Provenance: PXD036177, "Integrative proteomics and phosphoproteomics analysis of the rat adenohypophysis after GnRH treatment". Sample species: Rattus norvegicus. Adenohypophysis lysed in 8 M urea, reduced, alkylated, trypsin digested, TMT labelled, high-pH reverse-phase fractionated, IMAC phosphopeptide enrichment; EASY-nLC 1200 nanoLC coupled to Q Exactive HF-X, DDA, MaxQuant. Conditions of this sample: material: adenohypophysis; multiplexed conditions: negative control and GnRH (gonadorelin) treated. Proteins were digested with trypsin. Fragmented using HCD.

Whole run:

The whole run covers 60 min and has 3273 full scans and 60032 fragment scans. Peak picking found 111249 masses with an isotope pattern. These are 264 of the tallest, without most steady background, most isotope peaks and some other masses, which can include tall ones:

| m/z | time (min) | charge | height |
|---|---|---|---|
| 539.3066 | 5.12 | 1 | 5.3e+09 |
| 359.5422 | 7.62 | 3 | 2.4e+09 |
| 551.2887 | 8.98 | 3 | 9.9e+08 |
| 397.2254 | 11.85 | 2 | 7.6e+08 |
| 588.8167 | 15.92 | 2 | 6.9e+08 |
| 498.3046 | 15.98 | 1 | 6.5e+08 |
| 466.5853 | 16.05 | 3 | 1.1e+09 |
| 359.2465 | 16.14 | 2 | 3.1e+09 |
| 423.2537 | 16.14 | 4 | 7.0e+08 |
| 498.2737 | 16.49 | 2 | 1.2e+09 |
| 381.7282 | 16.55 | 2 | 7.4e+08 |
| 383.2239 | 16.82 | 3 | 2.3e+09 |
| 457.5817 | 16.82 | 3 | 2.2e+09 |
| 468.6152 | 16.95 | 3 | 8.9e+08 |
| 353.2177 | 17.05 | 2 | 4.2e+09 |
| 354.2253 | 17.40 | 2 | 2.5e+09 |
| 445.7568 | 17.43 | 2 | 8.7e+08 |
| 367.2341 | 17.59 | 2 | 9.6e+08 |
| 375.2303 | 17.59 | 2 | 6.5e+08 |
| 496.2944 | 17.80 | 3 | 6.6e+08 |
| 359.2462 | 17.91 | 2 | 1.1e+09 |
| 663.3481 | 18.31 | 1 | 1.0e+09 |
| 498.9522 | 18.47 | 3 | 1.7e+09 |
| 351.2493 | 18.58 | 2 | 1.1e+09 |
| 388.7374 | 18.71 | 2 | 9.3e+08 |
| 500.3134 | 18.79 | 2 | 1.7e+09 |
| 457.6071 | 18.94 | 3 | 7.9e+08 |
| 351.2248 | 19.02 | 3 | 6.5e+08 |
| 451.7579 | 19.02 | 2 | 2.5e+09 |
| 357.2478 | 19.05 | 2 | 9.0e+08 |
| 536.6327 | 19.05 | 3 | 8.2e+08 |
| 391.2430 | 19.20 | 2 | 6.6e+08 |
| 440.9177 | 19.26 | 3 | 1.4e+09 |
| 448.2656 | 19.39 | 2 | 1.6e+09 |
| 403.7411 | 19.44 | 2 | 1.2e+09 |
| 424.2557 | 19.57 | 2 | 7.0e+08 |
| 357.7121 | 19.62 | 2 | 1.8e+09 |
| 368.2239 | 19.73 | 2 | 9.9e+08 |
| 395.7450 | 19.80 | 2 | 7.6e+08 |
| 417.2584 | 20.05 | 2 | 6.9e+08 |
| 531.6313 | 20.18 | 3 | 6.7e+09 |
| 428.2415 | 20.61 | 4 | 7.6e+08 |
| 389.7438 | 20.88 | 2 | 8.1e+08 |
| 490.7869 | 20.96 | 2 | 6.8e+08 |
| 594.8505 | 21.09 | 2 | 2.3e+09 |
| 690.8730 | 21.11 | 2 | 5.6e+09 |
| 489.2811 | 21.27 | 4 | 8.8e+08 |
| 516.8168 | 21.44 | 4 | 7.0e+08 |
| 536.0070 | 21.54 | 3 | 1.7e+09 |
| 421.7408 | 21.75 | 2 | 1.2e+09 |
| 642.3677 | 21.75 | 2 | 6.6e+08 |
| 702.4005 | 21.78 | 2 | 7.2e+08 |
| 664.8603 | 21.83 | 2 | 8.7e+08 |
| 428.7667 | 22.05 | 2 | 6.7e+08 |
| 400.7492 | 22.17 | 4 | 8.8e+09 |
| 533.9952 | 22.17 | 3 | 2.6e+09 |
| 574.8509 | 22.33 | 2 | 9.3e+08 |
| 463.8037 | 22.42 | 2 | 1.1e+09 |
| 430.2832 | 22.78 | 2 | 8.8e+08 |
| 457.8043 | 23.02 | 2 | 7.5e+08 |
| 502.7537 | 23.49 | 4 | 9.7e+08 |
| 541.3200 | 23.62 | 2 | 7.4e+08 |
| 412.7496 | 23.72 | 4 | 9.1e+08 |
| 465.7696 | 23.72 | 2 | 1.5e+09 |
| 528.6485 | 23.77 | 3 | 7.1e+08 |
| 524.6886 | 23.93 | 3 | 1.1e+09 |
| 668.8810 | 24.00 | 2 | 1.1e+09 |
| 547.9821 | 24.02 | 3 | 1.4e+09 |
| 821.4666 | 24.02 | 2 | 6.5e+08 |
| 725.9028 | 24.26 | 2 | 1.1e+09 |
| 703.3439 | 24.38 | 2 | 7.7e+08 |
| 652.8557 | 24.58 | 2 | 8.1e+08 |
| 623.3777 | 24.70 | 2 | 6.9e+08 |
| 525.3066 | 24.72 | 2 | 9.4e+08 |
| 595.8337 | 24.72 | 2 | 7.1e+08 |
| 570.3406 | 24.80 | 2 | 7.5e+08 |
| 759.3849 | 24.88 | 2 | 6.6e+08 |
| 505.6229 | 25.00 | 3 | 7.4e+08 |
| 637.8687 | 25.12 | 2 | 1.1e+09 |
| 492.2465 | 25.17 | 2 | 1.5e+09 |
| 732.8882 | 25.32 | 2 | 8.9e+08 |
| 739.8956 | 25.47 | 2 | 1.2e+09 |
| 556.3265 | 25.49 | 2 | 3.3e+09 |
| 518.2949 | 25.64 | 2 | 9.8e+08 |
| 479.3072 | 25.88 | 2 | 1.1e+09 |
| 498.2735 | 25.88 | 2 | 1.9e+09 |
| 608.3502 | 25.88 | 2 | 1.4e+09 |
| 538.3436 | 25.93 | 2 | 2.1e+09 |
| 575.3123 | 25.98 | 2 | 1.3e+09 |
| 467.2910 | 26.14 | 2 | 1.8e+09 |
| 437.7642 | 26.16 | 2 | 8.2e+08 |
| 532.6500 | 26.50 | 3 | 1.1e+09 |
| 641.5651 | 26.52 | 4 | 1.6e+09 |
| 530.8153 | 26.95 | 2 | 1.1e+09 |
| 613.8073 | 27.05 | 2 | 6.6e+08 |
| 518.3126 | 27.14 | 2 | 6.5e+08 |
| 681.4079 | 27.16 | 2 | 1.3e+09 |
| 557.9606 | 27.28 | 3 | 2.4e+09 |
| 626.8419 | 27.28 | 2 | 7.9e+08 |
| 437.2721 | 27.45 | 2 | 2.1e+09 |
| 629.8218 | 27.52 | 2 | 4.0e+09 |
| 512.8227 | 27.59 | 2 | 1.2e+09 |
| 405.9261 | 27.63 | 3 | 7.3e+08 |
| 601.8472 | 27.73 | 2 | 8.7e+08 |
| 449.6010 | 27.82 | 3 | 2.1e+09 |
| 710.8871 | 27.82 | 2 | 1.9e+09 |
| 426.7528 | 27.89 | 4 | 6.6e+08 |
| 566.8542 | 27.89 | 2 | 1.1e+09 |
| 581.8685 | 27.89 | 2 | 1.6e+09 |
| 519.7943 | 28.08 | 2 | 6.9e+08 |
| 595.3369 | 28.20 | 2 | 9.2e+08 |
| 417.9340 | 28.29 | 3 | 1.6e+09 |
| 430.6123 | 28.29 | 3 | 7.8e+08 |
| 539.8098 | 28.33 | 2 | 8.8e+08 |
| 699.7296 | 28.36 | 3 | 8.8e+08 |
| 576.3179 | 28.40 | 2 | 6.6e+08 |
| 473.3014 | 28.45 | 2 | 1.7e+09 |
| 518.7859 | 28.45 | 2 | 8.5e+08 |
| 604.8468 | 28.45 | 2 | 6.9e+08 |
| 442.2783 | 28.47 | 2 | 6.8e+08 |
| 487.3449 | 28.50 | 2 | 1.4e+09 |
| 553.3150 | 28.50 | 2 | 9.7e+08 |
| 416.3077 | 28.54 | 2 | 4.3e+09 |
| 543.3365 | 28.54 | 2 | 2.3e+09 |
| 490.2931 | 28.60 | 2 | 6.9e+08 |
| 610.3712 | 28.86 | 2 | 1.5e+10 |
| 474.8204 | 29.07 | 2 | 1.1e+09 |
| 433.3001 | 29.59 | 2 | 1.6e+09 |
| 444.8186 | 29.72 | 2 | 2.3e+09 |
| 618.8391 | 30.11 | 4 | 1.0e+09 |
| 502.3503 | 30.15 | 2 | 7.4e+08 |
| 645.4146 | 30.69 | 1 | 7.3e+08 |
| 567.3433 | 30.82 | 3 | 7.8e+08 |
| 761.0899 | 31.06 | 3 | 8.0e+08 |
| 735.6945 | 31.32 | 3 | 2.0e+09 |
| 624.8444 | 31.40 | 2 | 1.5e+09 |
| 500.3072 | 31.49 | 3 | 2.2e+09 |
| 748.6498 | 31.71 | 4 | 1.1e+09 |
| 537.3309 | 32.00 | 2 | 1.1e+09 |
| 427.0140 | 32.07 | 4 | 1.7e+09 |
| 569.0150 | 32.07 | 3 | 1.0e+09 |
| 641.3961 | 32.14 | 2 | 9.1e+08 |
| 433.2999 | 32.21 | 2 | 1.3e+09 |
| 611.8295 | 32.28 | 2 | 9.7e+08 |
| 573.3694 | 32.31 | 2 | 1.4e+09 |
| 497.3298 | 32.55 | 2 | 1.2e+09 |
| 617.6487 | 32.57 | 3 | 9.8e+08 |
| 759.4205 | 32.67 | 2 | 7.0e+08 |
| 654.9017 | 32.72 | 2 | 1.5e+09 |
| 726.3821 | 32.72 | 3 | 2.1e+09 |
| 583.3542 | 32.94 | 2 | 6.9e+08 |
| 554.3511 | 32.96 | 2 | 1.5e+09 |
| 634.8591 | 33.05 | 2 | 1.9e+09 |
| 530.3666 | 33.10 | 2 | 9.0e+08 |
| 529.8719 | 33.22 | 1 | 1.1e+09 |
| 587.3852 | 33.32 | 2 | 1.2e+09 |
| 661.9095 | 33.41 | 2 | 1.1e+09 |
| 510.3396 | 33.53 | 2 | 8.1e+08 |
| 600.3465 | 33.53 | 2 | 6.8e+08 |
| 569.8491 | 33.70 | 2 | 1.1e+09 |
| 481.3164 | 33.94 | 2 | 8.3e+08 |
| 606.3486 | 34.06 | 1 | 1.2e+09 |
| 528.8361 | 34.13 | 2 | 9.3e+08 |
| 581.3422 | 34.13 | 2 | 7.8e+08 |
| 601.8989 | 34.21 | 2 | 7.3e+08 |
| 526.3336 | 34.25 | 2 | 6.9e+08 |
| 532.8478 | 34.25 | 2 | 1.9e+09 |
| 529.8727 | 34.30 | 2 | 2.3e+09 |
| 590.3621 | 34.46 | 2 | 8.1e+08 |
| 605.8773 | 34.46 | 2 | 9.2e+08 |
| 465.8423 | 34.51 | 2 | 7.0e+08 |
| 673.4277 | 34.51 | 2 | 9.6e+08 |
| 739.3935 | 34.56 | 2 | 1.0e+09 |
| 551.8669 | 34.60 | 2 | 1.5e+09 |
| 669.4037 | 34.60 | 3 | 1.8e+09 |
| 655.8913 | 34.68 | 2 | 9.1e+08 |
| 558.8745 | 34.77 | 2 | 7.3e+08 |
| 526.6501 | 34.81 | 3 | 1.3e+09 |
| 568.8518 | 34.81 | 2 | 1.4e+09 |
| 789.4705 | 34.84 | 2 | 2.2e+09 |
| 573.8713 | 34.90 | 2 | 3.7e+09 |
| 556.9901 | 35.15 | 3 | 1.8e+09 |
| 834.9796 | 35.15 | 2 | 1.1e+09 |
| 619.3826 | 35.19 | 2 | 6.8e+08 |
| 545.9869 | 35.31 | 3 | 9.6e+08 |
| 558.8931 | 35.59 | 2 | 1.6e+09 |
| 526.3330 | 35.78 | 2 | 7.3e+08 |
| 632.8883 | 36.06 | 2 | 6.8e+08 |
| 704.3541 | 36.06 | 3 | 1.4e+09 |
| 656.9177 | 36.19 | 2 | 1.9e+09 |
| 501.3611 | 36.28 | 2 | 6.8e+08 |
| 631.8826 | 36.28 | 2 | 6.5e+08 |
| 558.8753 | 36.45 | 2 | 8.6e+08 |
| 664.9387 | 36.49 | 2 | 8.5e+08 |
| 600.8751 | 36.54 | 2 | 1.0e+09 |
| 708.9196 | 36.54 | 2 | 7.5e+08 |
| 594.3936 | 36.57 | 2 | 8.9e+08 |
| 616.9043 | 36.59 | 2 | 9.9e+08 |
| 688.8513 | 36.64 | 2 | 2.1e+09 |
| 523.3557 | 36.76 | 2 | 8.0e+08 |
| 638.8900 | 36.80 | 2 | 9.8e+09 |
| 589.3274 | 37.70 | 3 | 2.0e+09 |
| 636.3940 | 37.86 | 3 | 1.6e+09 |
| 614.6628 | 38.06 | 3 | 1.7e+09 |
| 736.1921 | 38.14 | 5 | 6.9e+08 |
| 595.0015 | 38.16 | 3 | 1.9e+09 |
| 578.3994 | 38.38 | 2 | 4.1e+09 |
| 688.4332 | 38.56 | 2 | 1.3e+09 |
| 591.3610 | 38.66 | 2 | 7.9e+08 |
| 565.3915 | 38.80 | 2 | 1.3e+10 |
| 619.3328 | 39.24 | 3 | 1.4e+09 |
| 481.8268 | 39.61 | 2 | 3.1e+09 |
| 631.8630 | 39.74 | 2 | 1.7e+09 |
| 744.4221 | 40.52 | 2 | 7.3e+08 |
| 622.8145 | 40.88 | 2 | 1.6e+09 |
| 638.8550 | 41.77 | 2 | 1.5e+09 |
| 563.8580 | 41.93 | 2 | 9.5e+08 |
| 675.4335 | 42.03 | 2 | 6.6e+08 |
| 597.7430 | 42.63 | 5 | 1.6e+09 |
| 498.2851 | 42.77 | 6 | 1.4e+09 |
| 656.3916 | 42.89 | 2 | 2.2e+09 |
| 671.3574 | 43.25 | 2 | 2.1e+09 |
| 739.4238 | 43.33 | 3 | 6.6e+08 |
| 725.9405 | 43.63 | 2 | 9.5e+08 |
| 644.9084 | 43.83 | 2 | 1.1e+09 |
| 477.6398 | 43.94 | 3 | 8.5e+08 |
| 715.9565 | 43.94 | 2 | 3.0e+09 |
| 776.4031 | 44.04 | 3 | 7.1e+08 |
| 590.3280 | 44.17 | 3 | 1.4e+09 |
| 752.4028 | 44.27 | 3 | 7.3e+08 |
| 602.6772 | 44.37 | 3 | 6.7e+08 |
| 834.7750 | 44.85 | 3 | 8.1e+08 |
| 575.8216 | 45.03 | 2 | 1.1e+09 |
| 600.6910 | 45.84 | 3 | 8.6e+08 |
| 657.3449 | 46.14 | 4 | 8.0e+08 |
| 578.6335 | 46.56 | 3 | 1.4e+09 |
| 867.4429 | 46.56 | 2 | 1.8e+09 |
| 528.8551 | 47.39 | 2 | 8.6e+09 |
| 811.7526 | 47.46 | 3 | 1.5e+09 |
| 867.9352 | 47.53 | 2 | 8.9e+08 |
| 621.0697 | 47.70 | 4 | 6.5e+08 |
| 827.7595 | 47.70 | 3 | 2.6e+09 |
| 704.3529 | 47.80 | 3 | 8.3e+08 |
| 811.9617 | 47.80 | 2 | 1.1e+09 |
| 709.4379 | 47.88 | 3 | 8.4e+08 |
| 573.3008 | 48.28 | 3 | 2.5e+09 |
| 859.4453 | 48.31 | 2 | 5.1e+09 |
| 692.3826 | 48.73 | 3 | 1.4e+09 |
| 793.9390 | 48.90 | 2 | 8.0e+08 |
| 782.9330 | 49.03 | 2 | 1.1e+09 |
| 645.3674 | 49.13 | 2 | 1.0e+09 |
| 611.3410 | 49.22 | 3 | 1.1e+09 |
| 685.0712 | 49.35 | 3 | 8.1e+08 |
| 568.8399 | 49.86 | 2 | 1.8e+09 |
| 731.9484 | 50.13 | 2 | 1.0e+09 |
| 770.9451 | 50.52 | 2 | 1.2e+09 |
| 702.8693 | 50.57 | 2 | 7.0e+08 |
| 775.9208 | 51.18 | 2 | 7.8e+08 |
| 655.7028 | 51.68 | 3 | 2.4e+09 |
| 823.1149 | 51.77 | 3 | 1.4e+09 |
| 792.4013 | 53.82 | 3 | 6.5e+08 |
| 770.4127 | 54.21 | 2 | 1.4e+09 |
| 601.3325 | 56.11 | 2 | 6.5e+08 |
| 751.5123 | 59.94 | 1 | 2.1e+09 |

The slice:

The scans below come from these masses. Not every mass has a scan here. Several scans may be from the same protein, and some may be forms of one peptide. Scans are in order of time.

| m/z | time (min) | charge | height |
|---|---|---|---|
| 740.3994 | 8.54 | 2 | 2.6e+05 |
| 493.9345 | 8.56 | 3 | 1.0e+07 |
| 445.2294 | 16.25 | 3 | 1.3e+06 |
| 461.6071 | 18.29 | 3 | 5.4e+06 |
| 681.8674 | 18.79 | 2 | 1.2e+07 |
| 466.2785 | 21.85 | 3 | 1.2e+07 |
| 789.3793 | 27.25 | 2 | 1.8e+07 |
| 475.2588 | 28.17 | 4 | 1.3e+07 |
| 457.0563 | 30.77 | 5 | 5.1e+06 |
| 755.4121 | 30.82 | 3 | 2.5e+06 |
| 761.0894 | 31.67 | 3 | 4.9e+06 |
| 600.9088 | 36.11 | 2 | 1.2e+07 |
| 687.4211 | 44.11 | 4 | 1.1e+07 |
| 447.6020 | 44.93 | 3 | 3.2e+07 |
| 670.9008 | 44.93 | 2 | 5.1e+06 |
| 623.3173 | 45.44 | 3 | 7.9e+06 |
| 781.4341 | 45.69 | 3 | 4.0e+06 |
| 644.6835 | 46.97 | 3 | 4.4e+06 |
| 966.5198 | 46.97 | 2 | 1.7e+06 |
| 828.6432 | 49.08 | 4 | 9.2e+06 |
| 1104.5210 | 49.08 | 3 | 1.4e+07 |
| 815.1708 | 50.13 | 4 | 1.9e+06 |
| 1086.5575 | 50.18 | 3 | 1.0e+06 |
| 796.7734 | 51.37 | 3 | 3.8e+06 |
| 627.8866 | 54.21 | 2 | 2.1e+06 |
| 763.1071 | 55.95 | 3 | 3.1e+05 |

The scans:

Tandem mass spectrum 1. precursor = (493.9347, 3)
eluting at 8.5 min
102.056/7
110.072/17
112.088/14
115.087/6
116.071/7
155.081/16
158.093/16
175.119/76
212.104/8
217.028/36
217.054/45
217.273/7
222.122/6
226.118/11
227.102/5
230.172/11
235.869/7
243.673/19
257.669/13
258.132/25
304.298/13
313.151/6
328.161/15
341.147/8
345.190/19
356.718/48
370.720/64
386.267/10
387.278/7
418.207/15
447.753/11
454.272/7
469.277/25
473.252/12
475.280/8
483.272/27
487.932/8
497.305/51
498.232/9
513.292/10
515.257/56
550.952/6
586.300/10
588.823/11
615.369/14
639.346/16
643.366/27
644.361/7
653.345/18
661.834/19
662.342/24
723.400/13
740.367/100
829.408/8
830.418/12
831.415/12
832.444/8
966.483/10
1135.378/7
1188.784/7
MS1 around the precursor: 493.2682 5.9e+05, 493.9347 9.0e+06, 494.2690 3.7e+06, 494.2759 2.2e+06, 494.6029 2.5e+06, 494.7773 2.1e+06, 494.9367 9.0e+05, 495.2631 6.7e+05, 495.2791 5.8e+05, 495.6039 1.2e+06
Rank 1: [TMT6plex]-RQPEPGAPGGER (0.99)
Source protein: Proton myo-inositol cotransporter (Slc2a13, Q921A2)
Ion assignments: y1 (175.119), y4 (418.207), y5 (515.257), y5++ (258.132), y6 (586.300), y8 (740.367), y10 (966.483), b1 (386.267), b2++ (257.669), b4++ (370.720), b6++ (447.753), b7++ (483.272), b10++ (588.823), b11++ (653.345), y1-NH3 (158.093), y5-NH3 (498.232), y7-H2O++ (313.151), b2-NH3 (497.305), b4-NH3 (723.400), precursor-H2O+++ (487.932), internal-PG (155.081), internal-PGG (212.104), internal-QP (226.118), internal-PE (227.102), internal-PGGE (341.147), imm. E (102.056), imm. R-NH3 (112.088), whole tag (230.172)

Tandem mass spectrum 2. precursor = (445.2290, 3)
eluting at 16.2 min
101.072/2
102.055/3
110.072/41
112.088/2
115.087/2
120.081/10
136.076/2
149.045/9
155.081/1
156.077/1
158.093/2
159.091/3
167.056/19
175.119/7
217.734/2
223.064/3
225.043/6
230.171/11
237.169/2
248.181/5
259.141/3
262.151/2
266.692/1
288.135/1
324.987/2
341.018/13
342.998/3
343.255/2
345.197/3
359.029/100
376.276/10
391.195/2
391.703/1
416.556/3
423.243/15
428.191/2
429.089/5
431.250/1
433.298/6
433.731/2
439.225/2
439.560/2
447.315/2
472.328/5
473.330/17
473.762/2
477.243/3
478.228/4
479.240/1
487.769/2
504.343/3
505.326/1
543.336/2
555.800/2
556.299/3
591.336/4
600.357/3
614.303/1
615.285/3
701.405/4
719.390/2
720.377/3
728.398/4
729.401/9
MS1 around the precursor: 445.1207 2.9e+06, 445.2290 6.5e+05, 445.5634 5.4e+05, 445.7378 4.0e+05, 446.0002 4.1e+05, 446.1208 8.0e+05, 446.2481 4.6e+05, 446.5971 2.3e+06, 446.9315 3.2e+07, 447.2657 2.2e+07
Rank 1: [TMT6plex]-DVFQHSQ[Deamidated]SR (0.85)
Source protein: Family with sequence similarity 120 member A (Fam120a, D4AB03)
Ion assignments: y1 (175.119), y2 (262.151), y3 (391.195), y4 (478.228), y5 (615.285), b1 (345.197), b3 (591.336), b4 (719.390), y1-NH3 (158.093), precursor-H2O+++ (439.225), imm. Q (101.072), imm. H (110.072), imm. R-NH3 (112.088), imm. F (120.081), whole tag (230.171), precursor-H2O+++ 13C (439.560)

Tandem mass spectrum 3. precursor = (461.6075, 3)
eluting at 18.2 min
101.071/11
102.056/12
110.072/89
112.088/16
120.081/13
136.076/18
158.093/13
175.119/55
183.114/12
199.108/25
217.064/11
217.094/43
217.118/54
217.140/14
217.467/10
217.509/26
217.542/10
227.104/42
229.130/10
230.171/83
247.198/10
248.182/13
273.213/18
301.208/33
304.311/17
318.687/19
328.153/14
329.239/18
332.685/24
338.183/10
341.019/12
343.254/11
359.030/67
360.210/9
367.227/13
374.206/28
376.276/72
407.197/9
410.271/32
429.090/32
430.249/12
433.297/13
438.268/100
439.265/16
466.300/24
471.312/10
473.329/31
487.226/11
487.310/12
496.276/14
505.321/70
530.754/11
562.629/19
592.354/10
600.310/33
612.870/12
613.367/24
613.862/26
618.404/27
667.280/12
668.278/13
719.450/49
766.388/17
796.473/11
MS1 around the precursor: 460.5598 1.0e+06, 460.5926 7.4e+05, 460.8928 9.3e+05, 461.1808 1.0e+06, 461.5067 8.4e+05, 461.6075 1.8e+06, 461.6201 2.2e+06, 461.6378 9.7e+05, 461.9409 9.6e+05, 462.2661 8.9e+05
Rank 1: [TMT6plex]-AHPETLEK[TMT6plex] (0.99)
Source protein: Myoglobin (Mb, Q9QZ76)
Ion assignments: y1 (376.276), y2 (505.321), y3 (618.404), y4 (719.450), b1 (301.208), b2 (438.268), b4++ (332.685), y2-H2O (487.310), b5-H2O++ (374.206), a1 (273.213), a2 (410.271), internal-PET (328.153), imm. E (102.056), imm. H (110.072), whole tag (230.171)

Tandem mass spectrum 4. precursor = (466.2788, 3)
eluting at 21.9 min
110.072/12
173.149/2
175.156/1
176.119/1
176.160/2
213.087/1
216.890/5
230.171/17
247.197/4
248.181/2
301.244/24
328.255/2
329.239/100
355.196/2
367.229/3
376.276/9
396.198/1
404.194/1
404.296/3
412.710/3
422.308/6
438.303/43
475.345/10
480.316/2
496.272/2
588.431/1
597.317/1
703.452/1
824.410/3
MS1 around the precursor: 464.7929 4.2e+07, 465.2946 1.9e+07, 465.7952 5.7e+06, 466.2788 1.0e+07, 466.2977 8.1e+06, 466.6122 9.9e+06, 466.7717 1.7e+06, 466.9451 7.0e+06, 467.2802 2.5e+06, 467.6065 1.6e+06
Rank 1: [TMT6plex]-EHTPDIVK[TMT6plex] (0.90)
Source protein: Rabenosyn, RAB effector (Rbsn, D3ZL11)
Ion assignments: y1 (376.276), y2 (475.345), y3 (588.431), y4 (703.452), b2 (496.272), b3 (597.317), b5-H2O++ (396.198), imm. H (110.072), whole tag (230.171)

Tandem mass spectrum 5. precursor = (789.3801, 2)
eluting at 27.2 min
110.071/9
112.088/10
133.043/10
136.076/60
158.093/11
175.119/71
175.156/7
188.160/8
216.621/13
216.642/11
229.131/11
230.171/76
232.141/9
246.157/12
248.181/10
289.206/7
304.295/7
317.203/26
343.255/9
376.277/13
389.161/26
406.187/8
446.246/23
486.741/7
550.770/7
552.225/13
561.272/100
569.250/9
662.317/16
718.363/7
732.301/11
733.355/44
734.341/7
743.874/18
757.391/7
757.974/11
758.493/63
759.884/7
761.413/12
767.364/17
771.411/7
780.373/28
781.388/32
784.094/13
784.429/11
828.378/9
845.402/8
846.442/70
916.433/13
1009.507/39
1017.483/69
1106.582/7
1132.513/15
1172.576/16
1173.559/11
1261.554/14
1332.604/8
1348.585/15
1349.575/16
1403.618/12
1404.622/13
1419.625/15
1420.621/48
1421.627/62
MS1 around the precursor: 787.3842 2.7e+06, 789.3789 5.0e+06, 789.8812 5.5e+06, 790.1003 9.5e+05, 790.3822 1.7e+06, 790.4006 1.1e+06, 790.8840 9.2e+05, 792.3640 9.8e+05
Rank 1: [TMT6plex]-SEDTAIYYC[Carbamidomethyl]AR (0.50); or [TMT6plex]-SEDTALYYC[Carbamidomethyl]AR (0.50)
Source protein: Ig-like domain-containing protein (A0ABK0M4I6)
Ion assignments for the leading candidate: y1 (175.119), y2 (246.157), y3 (406.187), y4 (569.250), y6 (845.402), y7 (916.433), y8 (1017.483), y9 (1132.513), y10 (1261.554), b1 (317.203), b2 (446.246), b3 (561.272), b4 (662.317), b5 (733.355), b6 (846.442), b7 (1009.507), b8 (1172.576), b9 (1332.604), y1-NH3 (158.093), y2-NH3 (229.131), y3-NH3 (389.161), y4-NH3 (552.225), y6-NH3 (828.378), a1 (289.206), precursor-H2O++ (780.373), imm. R-NH3 (112.088), imm. C(cam) (133.043), imm. Y (136.076), whole tag (230.171)

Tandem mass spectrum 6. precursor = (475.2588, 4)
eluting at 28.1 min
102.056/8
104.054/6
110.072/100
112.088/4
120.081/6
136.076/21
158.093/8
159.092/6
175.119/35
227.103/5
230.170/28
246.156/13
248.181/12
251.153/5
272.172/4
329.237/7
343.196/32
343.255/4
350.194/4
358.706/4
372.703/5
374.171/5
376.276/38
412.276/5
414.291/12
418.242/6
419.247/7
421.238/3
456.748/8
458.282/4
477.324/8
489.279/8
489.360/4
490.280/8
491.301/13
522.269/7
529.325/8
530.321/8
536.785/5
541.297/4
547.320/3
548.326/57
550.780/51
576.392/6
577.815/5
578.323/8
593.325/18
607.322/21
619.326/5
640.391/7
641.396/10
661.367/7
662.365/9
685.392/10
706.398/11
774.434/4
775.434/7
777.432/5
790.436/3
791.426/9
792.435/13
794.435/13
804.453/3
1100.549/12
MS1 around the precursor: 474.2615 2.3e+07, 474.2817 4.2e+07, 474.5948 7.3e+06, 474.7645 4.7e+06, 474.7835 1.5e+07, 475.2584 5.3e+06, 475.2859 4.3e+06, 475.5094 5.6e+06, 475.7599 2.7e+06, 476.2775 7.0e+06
Rank 1: [TMT6plex]-RDGWPAMGIHGDK[TMT6plex] (0.99)
Source protein: Probable ATP-dependent RNA helicase DDX5 (Ddx5, A0A8I6G4Y3)
Ion assignments: y1 (376.276), y2 (491.301), y2++ (246.156), y3 (548.326), y4++ (343.196), y9++ (577.815), b2++ (251.153), b4++ (372.703), b6++ (456.748), b7++ (522.269), b8 (1100.549), b8++ (550.780), b9++ (607.322), y6-H2O++ (419.247), b3-NH3 (541.297), a3 (530.321), imm. M (104.054), imm. H (110.072), imm. R-NH3 (112.088), imm. W (159.092), whole tag (230.170)

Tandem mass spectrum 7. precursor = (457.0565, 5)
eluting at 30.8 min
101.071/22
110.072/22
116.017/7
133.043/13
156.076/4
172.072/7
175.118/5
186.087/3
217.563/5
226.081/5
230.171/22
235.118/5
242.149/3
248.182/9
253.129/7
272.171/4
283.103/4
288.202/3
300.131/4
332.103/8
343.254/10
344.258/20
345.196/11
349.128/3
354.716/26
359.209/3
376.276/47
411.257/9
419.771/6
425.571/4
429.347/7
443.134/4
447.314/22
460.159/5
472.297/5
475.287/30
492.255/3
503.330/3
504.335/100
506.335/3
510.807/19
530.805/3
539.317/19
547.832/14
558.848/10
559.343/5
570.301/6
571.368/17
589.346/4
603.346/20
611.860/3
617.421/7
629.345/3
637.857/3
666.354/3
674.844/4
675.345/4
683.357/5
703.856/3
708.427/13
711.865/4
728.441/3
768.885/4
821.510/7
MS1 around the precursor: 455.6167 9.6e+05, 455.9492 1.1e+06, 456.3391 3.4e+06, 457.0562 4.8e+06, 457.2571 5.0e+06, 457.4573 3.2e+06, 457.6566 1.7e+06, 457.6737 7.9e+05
Rank 1: [TMT6plex]-EIVHIQAGQC[Carbamidomethyl]GNQIGAK[TMT6plex] (0.50); or [TMT6plex]-EIVHLQAGQC[Carbamidomethyl]GNQIGAK[TMT6plex] (0.50)
Source protein: Tubulin beta-4B chain (Tubb4b, Q6P9T8) (or a close relative)
Ion assignments for the leading candidate: y1 (376.276), y2 (447.314), y3 (504.335), y4 (617.421), b1 (359.209), b2 (472.297), b3 (571.368), b4 (708.427), b4++ (354.716), b5 (821.510), b5++ (411.257), b6++ (475.287), b7++ (510.807), b8++ (539.317), b9++ (603.346), b10++ (683.357), b11++ (711.865), b12++ (768.885), b8-NH3++ (530.805), b10-NH3++ (674.844), internal-GN (172.072), internal-GQ (186.087), internal-IQ (242.149), internal-GNQ (300.131), internal-C[Carbamidomethyl]GN (332.103), internal-QC[Carbamidomethyl]GN (460.159), imm. Q (101.071), imm. H (110.072), imm. C(cam) (133.043), whole tag (230.171), b10-NH3++ 13C (675.345)

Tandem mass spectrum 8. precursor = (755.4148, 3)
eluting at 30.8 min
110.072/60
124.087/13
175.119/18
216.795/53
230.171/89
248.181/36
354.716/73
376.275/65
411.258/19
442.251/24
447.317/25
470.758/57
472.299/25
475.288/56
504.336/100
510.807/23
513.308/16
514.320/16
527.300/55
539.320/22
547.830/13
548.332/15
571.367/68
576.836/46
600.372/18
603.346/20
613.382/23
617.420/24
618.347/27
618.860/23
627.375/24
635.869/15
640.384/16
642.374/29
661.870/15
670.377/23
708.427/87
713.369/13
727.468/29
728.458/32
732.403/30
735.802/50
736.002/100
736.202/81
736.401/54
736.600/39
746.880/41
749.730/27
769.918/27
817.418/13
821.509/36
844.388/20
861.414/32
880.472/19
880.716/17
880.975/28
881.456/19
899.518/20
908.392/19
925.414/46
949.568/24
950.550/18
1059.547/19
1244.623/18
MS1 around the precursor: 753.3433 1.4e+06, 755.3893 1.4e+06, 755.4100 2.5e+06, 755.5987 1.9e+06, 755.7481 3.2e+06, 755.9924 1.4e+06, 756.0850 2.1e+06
Rank 1: [TMT6plex]-EIVHIQAGQC[Carbamidomethyl]GN[Ammonia-loss]QIGAK[TMT6plex] (0.30); or [TMT6plex]-EIVHLQAGQC[Carbamidomethyl]GN[Ammonia-loss]QIGAK[TMT6plex] (0.30); or [TMT6plex]-EIVHIQAGQC[Carbamidomethyl]GNQ[Ammonia-loss]IGAK[TMT6plex] (0.10)
Source protein: Tubulin beta-4B chain (Tubb4b, Q6P9T8) (or a close relative), if the peptide is right
Ion assignments for the leading candidate: y1 (376.275), y2 (447.317), y3 (504.336), y4 (617.420), y7 (899.518), y8 (1059.547), y10 (1244.623), b2 (472.299), b3 (571.367), b4 (708.427), b4++ (354.716), b5 (821.509), b5++ (411.258), b6 (949.568), b6++ (475.288), b7++ (510.807), b8++ (539.320), b9++ (603.346), y5-NH3 (728.458), imm. H (110.072), whole tag (230.171)

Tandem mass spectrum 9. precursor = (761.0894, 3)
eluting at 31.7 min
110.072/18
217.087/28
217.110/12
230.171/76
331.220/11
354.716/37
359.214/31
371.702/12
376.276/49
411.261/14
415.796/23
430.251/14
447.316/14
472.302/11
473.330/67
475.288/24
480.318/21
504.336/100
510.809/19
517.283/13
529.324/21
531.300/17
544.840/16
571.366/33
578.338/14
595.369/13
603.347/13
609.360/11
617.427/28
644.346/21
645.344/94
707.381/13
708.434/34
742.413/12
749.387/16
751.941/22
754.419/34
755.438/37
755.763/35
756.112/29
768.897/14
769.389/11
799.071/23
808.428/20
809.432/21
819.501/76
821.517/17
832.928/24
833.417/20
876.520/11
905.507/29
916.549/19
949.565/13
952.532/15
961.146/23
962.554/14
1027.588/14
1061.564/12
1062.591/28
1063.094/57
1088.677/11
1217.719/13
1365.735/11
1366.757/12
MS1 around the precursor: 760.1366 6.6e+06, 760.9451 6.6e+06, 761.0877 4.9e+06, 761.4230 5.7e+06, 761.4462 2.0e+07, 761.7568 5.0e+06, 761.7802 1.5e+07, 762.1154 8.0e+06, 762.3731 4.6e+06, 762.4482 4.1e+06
Rank 1: [TMT6plex]-EIVHIQAGQC[Carbamidomethyl]GNQIGAK[TMT6plex] (0.50); or [TMT6plex]-EIVHLQAGQC[Carbamidomethyl]GNQIGAK[TMT6plex] (0.50)
Source protein: Tubulin beta-4B chain (Tubb4b, Q6P9T8) (or a close relative)
Ion assignments for the leading candidate: y1 (376.276), y2 (447.316), y3 (504.336), y4 (617.427), y7 (916.549), y15++ (905.507), b1 (359.214), b2 (472.302), b3 (571.366), b4 (708.434), b4++ (354.716), b5 (821.517), b5++ (411.261), b6 (949.565), b6++ (475.288), b7++ (510.809), b9++ (603.347), b10 (1365.735), b12++ (768.897), b13++ (832.928), a1 (331.220), imm. H (110.072), whole tag (230.171)

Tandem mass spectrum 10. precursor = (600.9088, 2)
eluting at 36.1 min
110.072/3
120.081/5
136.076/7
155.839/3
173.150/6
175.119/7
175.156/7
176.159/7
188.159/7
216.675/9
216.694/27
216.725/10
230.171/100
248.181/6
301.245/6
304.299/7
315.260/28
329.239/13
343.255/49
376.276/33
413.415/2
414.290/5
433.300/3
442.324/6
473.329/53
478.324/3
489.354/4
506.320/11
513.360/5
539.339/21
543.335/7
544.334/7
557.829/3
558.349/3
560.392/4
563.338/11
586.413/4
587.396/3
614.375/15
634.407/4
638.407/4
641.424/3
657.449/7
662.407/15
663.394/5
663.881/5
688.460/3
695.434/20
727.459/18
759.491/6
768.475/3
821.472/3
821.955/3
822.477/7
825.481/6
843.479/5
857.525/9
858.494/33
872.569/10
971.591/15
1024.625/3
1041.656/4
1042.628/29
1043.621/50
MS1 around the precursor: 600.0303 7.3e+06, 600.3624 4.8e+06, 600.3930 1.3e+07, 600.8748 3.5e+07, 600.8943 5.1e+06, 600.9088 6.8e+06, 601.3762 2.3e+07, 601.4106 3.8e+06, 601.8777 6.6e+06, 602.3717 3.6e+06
Rank 1: [TMT6plex]-VIAQALK[TMT6plex] (0.90)
Source protein: 2-hydroxyacyl-CoA lyase 1 (Hacl1, Q8CHM7)
Ion assignments: y1 (376.276), y2 (489.354), y3 (560.392), y4 (688.460), y5 (759.491), y6 (872.569), b1 (329.239), b2 (442.324), b3 (513.360), b4 (641.424), b5-NH3 (695.434), a1 (301.245), whole tag (230.171)

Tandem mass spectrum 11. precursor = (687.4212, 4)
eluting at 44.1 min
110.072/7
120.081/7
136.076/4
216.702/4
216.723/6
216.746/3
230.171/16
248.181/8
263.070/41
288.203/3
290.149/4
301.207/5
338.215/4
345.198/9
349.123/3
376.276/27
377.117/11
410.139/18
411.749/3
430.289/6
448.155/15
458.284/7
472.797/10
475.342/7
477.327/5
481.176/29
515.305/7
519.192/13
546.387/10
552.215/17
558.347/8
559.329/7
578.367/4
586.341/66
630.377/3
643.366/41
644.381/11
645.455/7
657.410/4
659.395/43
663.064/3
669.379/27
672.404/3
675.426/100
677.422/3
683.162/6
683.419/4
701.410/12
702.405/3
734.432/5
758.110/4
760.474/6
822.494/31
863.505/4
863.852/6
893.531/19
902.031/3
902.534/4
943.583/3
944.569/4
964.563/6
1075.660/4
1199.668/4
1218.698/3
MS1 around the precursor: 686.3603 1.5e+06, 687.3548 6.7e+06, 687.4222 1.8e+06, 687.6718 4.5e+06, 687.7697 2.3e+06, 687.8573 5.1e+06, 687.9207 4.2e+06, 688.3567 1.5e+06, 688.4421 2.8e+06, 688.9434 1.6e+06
Rank 1: [TMT6plex]-K[TMT6plex]LEDFVK[TMT6plex]PENVDVAVK[TMT6plex] (0.90)
Source protein: Squalene synthase (Fdft1, Q02769)
Ion assignments: y1 (376.276), y2 (475.342), y3 (546.387), y4 (645.455), y5 (760.474), y9 (1199.668), y12++ (902.031), b4 (944.569), b4++ (472.797), b11+++ (663.064), b12+++ (701.410), b13+++ (734.432), b14+++ (758.110), y12-NH3++ (893.531), precursor-NH3++++ (683.162), imm. F (120.081), whole tag (230.171), y12++ 13C (902.534)

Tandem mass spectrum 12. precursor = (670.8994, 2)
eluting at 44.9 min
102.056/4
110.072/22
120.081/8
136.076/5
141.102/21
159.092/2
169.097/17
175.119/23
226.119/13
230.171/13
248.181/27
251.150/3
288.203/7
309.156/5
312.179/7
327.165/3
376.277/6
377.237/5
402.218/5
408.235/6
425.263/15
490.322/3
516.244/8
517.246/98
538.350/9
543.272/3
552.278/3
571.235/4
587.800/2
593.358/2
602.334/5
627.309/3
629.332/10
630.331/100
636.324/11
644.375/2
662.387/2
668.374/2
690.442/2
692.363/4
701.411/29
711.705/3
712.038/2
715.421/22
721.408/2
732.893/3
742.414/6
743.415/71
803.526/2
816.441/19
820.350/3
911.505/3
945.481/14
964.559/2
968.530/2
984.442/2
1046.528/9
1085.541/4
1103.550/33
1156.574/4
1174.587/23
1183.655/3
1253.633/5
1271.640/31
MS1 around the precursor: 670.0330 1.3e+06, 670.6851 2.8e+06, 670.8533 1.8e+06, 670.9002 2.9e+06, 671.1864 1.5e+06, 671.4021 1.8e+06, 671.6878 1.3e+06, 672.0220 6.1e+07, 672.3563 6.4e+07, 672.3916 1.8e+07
Rank 1: [TMT6plex]-FLLSLPEHR (0.90)
Source protein: 26S proteasome non-ATPase regulatory subunit 6 (Psmd6, Q6PCT9)
Ion assignments: y1 (175.119), y2 (312.179), y8 (964.559), b1 (377.237), b2 (490.322), b4 (690.442), b5 (803.526), precursor-NH3++ (662.387), imm. E (102.056), imm. H (110.072), imm. F (120.081), whole tag (230.171)

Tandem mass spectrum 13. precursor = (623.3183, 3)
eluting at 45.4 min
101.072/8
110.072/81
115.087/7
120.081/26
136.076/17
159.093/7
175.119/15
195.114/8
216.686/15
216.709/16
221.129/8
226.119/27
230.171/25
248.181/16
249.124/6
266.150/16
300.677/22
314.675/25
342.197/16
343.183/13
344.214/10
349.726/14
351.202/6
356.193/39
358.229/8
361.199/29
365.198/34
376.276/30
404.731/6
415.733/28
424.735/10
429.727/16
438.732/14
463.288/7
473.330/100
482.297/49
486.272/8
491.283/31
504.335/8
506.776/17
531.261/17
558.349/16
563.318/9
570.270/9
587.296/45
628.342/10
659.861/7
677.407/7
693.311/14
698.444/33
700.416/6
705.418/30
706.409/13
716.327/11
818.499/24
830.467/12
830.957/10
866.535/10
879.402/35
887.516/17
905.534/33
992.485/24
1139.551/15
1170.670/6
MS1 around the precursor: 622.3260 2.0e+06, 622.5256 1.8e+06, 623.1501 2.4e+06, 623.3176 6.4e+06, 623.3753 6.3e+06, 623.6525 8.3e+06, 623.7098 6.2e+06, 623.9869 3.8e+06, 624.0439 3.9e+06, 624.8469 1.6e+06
Rank 1: [TMT6plex]-NFHTFLYEPEWR (0.99)
Source protein: Squalene synthase (Fdft1, Q02769)
Ion assignments: y1 (175.119), y2 (361.199), y4 (587.296), y6 (879.402), y7 (992.485), y8 (1139.551), b1 (344.214), b2 (491.283), b3 (628.342), b3++ (314.675), b4++ (365.198), b5++ (438.732), b4-H2O++ (356.193), b5-H2O++ (429.727), b6-H2O++ (486.272), a2 (463.288), internal-TF-CO (221.129), internal-TF (249.124), imm. H (110.072), imm. F (120.081), imm. Y (136.076), imm. W (159.093), whole tag (230.171)
Apparently also in the isolation window: [TMT6plex]-QLSFISPPAPQPK[TMT6plex] [z=3] - y1 (376.276), y2 (473.330), b3 (558.349), y4 (698.444), b4 (705.418), b5 (818.499), y6 (866.535), b6 (905.534), b9 (1170.670)

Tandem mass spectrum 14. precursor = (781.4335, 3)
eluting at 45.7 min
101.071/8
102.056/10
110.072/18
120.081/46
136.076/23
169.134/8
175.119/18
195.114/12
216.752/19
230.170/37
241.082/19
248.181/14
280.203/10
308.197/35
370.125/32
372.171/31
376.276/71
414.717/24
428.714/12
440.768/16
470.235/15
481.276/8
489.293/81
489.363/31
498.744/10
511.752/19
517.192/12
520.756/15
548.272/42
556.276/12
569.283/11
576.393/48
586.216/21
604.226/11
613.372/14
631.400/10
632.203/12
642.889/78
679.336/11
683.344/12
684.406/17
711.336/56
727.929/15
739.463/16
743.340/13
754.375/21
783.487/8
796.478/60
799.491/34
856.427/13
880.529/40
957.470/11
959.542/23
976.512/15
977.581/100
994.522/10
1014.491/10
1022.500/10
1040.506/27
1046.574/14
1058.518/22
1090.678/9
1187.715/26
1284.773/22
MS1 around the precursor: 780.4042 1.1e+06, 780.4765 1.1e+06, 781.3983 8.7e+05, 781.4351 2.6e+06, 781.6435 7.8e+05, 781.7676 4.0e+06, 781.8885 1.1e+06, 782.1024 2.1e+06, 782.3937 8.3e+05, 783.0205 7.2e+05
Rank 1: [TMT6plex]-NHM[Oxidation]DITTPPLPPVAPEVLR (0.99)
Source protein: Family with sequence similarity 120 member A (Fam120a, D4AB03)
Ion assignments: y1 (175.119), y5 (613.372), y6 (684.406), y7 (783.487), y8 (880.529), y8++ (440.768), y9 (977.581), y9++ (489.293), y10 (1090.678), y11 (1187.715), y12 (1284.773), y12++ (642.889), b2 (481.276), b4 (743.340), b4++ (372.171), b5 (856.427), b5++ (428.714), b6 (957.470), b7 (1058.518), b4-CH4SO (679.336), b6-H2O++ (470.235), b7-CH4SO (994.522), b7-H2O (1040.506), b7-H2O++ (520.756), b8-H2O++ (569.283), internal-PP (195.114), internal-PPL (308.197), imm. E (102.056), imm. H (110.072), whole tag (230.170)

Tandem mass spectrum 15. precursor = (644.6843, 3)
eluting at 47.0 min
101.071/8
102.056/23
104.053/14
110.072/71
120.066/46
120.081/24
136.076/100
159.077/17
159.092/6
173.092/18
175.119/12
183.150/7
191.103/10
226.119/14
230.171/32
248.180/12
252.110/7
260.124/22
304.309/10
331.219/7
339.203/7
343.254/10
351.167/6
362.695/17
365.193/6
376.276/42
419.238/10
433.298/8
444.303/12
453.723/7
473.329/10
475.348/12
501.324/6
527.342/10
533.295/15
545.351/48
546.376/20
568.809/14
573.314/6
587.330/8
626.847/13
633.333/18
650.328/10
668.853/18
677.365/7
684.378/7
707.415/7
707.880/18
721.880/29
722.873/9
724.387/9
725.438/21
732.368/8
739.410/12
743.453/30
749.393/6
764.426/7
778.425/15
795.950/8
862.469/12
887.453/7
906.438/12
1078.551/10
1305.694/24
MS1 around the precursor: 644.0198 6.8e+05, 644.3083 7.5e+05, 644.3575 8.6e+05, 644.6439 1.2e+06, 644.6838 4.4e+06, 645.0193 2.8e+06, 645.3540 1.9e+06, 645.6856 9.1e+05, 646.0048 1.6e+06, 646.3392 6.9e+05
Rank 1: [TMT6plex]-LTTPTYGDLNHLVSAT (0.99)
Source protein: Tubulin beta-4B chain (Tubb4b, Q6P9T8) (or a close relative)
Ion assignments: y1 (120.066), y2 (191.103), b1 (343.254), b2 (444.303), b3 (545.351), b5 (743.453), b10 (1305.694), b11++ (721.880), b12++ (778.425), y1-H2O (102.056), y2-H2O (173.092), y3-H2O (260.124), b3-H2O (527.342), b5-H2O (725.438), b14-H2O++ (862.469), internal-SA (159.077), internal-NH (252.110), internal-LNH (365.193), imm. H (110.072), imm. Y (136.076), whole tag (230.171)

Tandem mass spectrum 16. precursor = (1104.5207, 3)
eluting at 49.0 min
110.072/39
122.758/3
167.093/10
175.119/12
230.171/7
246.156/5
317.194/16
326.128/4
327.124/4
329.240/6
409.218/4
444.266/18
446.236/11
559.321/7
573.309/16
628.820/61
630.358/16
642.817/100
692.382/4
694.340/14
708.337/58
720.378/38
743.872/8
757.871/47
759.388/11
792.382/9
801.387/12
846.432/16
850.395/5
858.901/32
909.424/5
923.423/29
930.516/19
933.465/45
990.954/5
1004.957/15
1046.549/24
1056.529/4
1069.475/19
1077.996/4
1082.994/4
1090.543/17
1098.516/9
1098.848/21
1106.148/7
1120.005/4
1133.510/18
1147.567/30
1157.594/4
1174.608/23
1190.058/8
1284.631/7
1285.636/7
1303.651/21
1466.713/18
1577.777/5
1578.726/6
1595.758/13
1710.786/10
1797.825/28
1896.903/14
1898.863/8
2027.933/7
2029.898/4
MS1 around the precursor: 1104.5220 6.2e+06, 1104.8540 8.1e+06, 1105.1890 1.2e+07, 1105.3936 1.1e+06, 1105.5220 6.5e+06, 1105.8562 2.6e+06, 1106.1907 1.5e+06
Rank 1: [TMT6plex]-VDEFPLC[Carbamidomethyl]GHMVSDEYEQLSSEALEAAR (0.99)
Source protein: Large ribosomal subunit protein uL16 (Rpl10, Q6PDV7)
Ion assignments: y1 (175.119), y2 (246.156), y3 (317.194), y4 (446.236), y5 (559.321), y6 (630.358), y8 (846.432), y9 (933.465), y10 (1046.549), y11 (1174.608), y12 (1303.651), y13 (1466.713), y14 (1595.758), y15 (1710.786), y16 (1797.825), y18 (2027.933), y19++ (1082.994), b1 (329.240), b2 (444.266), b3 (573.309), b4 (720.378), b6 (930.516), b7 (1090.543), b8 (1147.567), b9 (1284.631), b9++ (642.817), b10++ (708.337), b11++ (757.871), b12++ (801.387), b13++ (858.901), b14++ (923.423), b15++ (1004.957), b16++ (1069.475), b17++ (1133.510), b18++ (1190.058), y12-H2O (1285.636), y14-NH3 (1578.726), b12-H2O++ (792.382), a4 (692.382), precursor-H2O+++ (1098.516), precursor-NH3+++ (1098.848), internal-GHM (326.128), imm. H (110.072), whole tag (230.171)

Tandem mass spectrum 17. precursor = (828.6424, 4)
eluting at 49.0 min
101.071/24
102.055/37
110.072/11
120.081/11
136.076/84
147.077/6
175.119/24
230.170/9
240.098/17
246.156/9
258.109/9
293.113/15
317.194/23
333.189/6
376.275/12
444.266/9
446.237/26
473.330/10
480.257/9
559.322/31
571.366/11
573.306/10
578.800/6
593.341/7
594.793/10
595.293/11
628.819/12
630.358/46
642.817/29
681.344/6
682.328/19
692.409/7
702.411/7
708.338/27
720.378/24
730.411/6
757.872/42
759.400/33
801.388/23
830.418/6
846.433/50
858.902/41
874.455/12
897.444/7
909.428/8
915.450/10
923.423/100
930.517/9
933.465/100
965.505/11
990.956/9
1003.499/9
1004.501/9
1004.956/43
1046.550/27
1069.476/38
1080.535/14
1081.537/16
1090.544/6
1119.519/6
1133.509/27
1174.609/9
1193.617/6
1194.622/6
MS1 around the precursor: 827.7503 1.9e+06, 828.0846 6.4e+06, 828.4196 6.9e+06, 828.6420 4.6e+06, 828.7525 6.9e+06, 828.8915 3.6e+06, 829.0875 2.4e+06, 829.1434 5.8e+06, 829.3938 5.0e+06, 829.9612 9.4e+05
The same neutral mass as scan 16, at another charge and at about the same time. Recurring here: scan 16's y3, y4, y5, y6, y8, y9, y10 and y11.
Rank 1: [TMT6plex]-VDEFPLC[Carbamidomethyl]GHMVSDEYEQLSSEALEAAR (0.99)
Source protein: Large ribosomal subunit protein uL16 (Rpl10, Q6PDV7)
Ion assignments: y1 (175.119), y2 (246.156), y3 (317.194), y4 (446.237), y5 (559.322), y6 (630.358), y7 (759.400), y8 (846.433), y9 (933.465), y10 (1046.550), y11 (1174.609), b2 (444.266), b3 (573.306), b4 (720.378), b6 (930.517), b7 (1090.544), b9++ (642.817), b10++ (708.338), b11++ (757.872), b12++ (801.388), b13++ (858.902), b14++ (923.423), b15++ (1004.956), b16++ (1069.476), b17++ (1133.509), y9-H2O (915.450), y11-H2O++ (578.800), internal-EQ-H2O (240.098), internal-EQ (258.109), internal-EY (293.113), imm. Q (101.071), imm. E (102.055), imm. H (110.072), imm. F (120.081), imm. Y (136.076), whole tag (230.170)

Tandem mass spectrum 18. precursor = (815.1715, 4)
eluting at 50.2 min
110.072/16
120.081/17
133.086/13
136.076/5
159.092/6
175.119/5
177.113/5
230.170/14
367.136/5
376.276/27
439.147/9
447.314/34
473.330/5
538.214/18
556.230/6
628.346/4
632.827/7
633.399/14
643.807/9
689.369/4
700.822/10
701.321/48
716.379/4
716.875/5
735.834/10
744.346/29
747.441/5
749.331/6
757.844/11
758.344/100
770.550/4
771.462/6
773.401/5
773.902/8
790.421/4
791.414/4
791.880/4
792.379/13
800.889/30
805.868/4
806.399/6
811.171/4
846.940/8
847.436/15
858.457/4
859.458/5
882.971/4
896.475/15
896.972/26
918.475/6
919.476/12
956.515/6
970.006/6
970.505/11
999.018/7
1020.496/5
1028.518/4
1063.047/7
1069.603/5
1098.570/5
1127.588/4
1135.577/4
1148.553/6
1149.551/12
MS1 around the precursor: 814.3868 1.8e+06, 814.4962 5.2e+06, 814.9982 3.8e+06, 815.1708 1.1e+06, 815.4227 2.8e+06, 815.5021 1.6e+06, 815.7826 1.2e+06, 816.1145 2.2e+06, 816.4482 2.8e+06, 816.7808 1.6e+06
Rank 1: [TMT6plex]-SGPFGQIFRPDN[Deamidated]FVFGQSGAGNNWAK[TMT6plex] (0.25); or [TMT6plex]-SGPFGQ[Deamidated]IFRPDNFVFGQSGAGNNWAK[TMT6plex] (0.20); or [TMT6plex]-SGPFGQIFRPDNFVFGQSGAGN[Deamidated]NWAK[TMT6plex] (0.20)
Source protein: Tubulin beta-4B chain (Tubb4b, Q6P9T8) (or a close relative), if the peptide is right
Ion assignments for the leading candidate: y1 (376.276), y2 (447.314), y3 (633.399), y4 (747.441), b12++ (773.902), b13++ (847.436), b14++ (896.972), b15++ (970.505), b16++ (999.018), b17++ (1063.047), imm. F (120.081), imm. W (159.092), whole tag (230.170)

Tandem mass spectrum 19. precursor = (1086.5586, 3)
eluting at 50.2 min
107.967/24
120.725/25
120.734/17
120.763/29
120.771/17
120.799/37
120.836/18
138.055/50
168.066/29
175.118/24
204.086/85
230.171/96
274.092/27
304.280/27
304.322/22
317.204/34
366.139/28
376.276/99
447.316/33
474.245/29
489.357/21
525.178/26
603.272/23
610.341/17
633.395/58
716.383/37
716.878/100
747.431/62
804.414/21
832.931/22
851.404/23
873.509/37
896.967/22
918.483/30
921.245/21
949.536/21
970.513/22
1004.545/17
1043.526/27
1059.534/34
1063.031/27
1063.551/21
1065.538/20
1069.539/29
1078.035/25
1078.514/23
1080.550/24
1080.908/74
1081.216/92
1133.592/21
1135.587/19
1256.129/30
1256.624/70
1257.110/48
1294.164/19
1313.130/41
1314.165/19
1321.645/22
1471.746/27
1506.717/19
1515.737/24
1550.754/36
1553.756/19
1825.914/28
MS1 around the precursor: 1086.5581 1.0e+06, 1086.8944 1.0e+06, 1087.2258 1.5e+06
Rank 1: [TMT6plex]-SGPFGQ[Deamidated]IFRPDNFVFGQSGAGNNWAK[TMT6plex] (0.55); or [TMT6plex]-SGPFGQIFRPDN[Deamidated]FVFGQSGAGNNWAK[TMT6plex] (0.30)
Source protein: Tubulin beta-4B chain (Tubb4b, Q6P9T8) (or a close relative)
Ion assignments for the leading candidate: y1 (376.276), y2 (447.316), y3 (633.395), y4 (747.431), y6 (918.483), y9 (1133.592), y15 (1825.914), b1 (317.204), b6 (804.414), b11++ (716.878), b14++ (896.967), b15++ (970.513), b17++ (1063.031), b22++ (1256.129), b23++ (1313.130), precursor-H2O+++ (1080.550), whole tag (230.171), b22++ 13C (1256.624)

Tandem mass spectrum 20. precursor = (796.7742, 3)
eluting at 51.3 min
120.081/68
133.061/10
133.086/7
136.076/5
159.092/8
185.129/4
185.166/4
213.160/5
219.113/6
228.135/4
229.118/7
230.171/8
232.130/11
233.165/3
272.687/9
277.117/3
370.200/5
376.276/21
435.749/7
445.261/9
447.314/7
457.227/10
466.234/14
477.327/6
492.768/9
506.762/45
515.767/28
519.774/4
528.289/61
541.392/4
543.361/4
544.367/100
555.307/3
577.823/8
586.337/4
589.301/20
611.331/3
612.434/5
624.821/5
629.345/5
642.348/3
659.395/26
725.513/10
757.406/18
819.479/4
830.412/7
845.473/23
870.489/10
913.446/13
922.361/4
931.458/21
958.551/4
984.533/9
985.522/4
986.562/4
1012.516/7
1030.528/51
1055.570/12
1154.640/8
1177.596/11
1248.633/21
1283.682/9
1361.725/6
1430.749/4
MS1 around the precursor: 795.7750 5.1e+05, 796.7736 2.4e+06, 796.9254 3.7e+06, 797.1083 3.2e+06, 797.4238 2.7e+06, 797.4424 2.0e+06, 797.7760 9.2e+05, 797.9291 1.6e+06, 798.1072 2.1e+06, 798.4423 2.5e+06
Rank 1: [TMT6plex]-TNPSQLNAVEFLWDPAK[TMT6plex] (0.99)
Source protein: Upstream-binding protein 1 (Ubp1, A0A8I6GFC7)
Ion assignments: y1 (376.276), y2 (447.314), y3 (544.367), y3++ (272.687), y4 (659.395), y5 (845.473), y6 (958.551), b2 (445.261), b4 (629.345), b5 (757.406), b6 (870.489), b7 (984.533), b8 (1055.570), b9 (1154.640), b10 (1283.682), b11 (1430.749), b4-H2O (611.331), internal-LN (228.135), internal-VE (229.118), internal-EF (277.117), imm. F (120.081), imm. W (159.092), whole tag (230.171)

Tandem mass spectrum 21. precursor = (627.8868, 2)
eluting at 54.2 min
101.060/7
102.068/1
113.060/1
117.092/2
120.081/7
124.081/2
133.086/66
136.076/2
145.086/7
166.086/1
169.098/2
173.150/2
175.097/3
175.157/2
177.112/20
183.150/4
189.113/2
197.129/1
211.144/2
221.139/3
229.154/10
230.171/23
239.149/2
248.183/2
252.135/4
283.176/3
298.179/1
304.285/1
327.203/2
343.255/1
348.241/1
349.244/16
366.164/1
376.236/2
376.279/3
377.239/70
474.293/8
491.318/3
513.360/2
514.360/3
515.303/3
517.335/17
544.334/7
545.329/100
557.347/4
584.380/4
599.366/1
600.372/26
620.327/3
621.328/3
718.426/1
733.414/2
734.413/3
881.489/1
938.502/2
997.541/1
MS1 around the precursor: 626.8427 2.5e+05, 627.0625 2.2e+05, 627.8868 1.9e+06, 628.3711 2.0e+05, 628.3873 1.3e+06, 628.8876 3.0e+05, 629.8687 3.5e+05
Rank 1: unassigned

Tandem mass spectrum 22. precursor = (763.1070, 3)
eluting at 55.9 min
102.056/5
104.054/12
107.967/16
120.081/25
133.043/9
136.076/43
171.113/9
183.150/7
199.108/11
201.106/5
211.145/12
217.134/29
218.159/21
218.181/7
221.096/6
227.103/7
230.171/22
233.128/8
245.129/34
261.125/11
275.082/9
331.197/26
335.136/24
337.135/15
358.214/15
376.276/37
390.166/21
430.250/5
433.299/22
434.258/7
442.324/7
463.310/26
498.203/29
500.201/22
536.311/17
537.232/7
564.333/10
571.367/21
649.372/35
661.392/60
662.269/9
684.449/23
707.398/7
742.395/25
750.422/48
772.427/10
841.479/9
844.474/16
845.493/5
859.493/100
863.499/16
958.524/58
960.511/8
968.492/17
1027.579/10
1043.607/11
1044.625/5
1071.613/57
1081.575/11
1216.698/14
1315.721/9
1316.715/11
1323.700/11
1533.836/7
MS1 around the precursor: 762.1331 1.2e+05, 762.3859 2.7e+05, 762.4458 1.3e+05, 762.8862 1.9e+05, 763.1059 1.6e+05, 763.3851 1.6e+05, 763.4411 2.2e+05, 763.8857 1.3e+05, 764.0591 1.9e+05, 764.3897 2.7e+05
Rank 1: [TMT6plex]-LVELC[Carbamidomethyl]NLPFLPTPMGK[TMT6plex] (0.99)
Source protein: 2-hydroxyacyl-CoA lyase 1 (Hacl1, Q8CHM7)
Ion assignments: y1 (376.276), y2 (433.299), y3 (564.333), y4 (661.392), y4++ (331.197), y6 (859.493), y6++ (430.250), y9 (1216.698), b2 (442.324), b3 (571.367), b4 (684.449), b5 (844.474), b6 (958.524), b7 (1071.613), b9 (1315.721), y6-H2O (841.479), a7 (1043.607), internal-PT-CO (171.113), internal-LP-CO (183.150), internal-PT (199.108), internal-LP (211.145), internal-PF-CO (217.134), internal-PF (245.129), internal-C[Carbamidomethyl]N (275.082), internal-LPF (358.214), imm. E (102.056), imm. M (104.054), imm. F (120.081), imm. C(cam) (133.043), whole tag (230.171), b9 13C (1316.715)

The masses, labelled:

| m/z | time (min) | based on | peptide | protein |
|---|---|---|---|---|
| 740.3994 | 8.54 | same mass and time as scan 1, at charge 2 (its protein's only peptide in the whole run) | [TMT6plex]-RQPEPGAPGGER | Slc2a13 (rests on one peptide) |
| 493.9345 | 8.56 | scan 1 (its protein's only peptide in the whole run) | [TMT6plex]-RQPEPGAPGGER | Slc2a13 (rests on one peptide) |
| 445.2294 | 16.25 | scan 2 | [TMT6plex]-DVFQHSQ[Deamidated]SR | Fam120a |
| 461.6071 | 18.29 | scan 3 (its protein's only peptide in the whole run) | [TMT6plex]-AHPETLEK[TMT6plex] | Mb (rests on one peptide) |
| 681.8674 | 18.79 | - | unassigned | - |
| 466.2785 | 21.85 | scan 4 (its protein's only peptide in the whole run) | [TMT6plex]-EHTPDIVK[TMT6plex] | Rbsn (rests on one peptide) |
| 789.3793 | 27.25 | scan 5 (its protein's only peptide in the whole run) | [TMT6plex]-SEDTAIYYC[Carbamidomethyl]AR (I or L uncertain) | Ig-like domain-containing protein (A0ABK0M4I6) (rests on one peptide) |
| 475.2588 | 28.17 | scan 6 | [TMT6plex]-RDGWPAMGIHGDK[TMT6plex] | Ddx5 |
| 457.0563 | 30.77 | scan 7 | [TMT6plex]-EIVHIQAGQC[Carbamidomethyl]GNQIGAK[TMT6plex] (I or L uncertain) | Tubb4b (or a close relative) |
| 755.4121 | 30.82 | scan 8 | [TMT6plex]-EIVHIQAGQC[Carbamidomethyl]GN[Ammonia-loss]QIGAK[TMT6plex] (only a guess) | Tubb4b (or a close relative), if the peptide is right |
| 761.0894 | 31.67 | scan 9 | [TMT6plex]-EIVHIQAGQC[Carbamidomethyl]GNQIGAK[TMT6plex] (I or L uncertain) | Tubb4b (or a close relative) |
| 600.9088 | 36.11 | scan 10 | [TMT6plex]-VIAQALK[TMT6plex] | Hacl1 |
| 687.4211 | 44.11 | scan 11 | [TMT6plex]-K[TMT6plex]LEDFVK[TMT6plex]PENVDVAVK[TMT6plex] | Fdft1 |
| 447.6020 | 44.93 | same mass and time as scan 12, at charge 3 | [TMT6plex]-FLLSLPEHR | Psmd6 |
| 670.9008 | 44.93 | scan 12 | [TMT6plex]-FLLSLPEHR | Psmd6 |
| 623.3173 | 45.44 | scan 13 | [TMT6plex]-NFHTFLYEPEWR | Fdft1 |
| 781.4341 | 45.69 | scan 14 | [TMT6plex]-NHM[Oxidation]DITTPPLPPVAPEVLR | Fam120a |
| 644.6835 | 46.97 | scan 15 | [TMT6plex]-LTTPTYGDLNHLVSAT | Tubb4b (or a close relative) |
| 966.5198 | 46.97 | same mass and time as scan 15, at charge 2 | [TMT6plex]-LTTPTYGDLNHLVSAT | Tubb4b (or a close relative) |
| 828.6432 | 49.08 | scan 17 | [TMT6plex]-VDEFPLC[Carbamidomethyl]GHMVSDEYEQLSSEALEAAR | Rpl10 |
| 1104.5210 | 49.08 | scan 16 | [TMT6plex]-VDEFPLC[Carbamidomethyl]GHMVSDEYEQLSSEALEAAR | Rpl10 |
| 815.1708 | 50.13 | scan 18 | [TMT6plex]-SGPFGQIFRPDN[Deamidated]FVFGQSGAGNNWAK[TMT6plex] (only a guess) | Tubb4b (or a close relative), if the peptide is right |
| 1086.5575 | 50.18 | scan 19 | [TMT6plex]-SGPFGQ[Deamidated]IFRPDNFVFGQSGAGNNWAK[TMT6plex] (site uncertain) | Tubb4b (or a close relative) |
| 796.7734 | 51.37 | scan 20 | [TMT6plex]-TNPSQLNAVEFLWDPAK[TMT6plex] | Ubp1 |
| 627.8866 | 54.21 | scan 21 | unassigned | - |
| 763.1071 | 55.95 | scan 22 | [TMT6plex]-LVELC[Carbamidomethyl]NLPFLPTPMGK[TMT6plex] | Hacl1 |

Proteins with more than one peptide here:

- Scans 2 and 14: 2 peptides of Family with sequence similarity 120 member A (Fam120a, D4AB03). These scans cover residues 305-313 and 537-555 of its 1116 residues.
- Scans 7, 9, 15 and 19: 3 peptides of Tubulin beta-4B chain (Tubb4b, Q6P9T8). These scans cover residues 3-19, 78-103 and 217-232 of its 445 residues. Each could also come from a close relative. Scans 8 and 18 may belong here too.
- Scans 10 and 22: 2 peptides of 2-hydroxyacyl-CoA lyase 1 (Hacl1, Q8CHM7). These scans cover residues 22-28 and 239-254 of its 581 residues.
- Scans 11 and 13: 2 peptides of Squalene synthase (Fdft1, Q02769). These scans cover residues 99-110 and 242-257 of its 416 residues.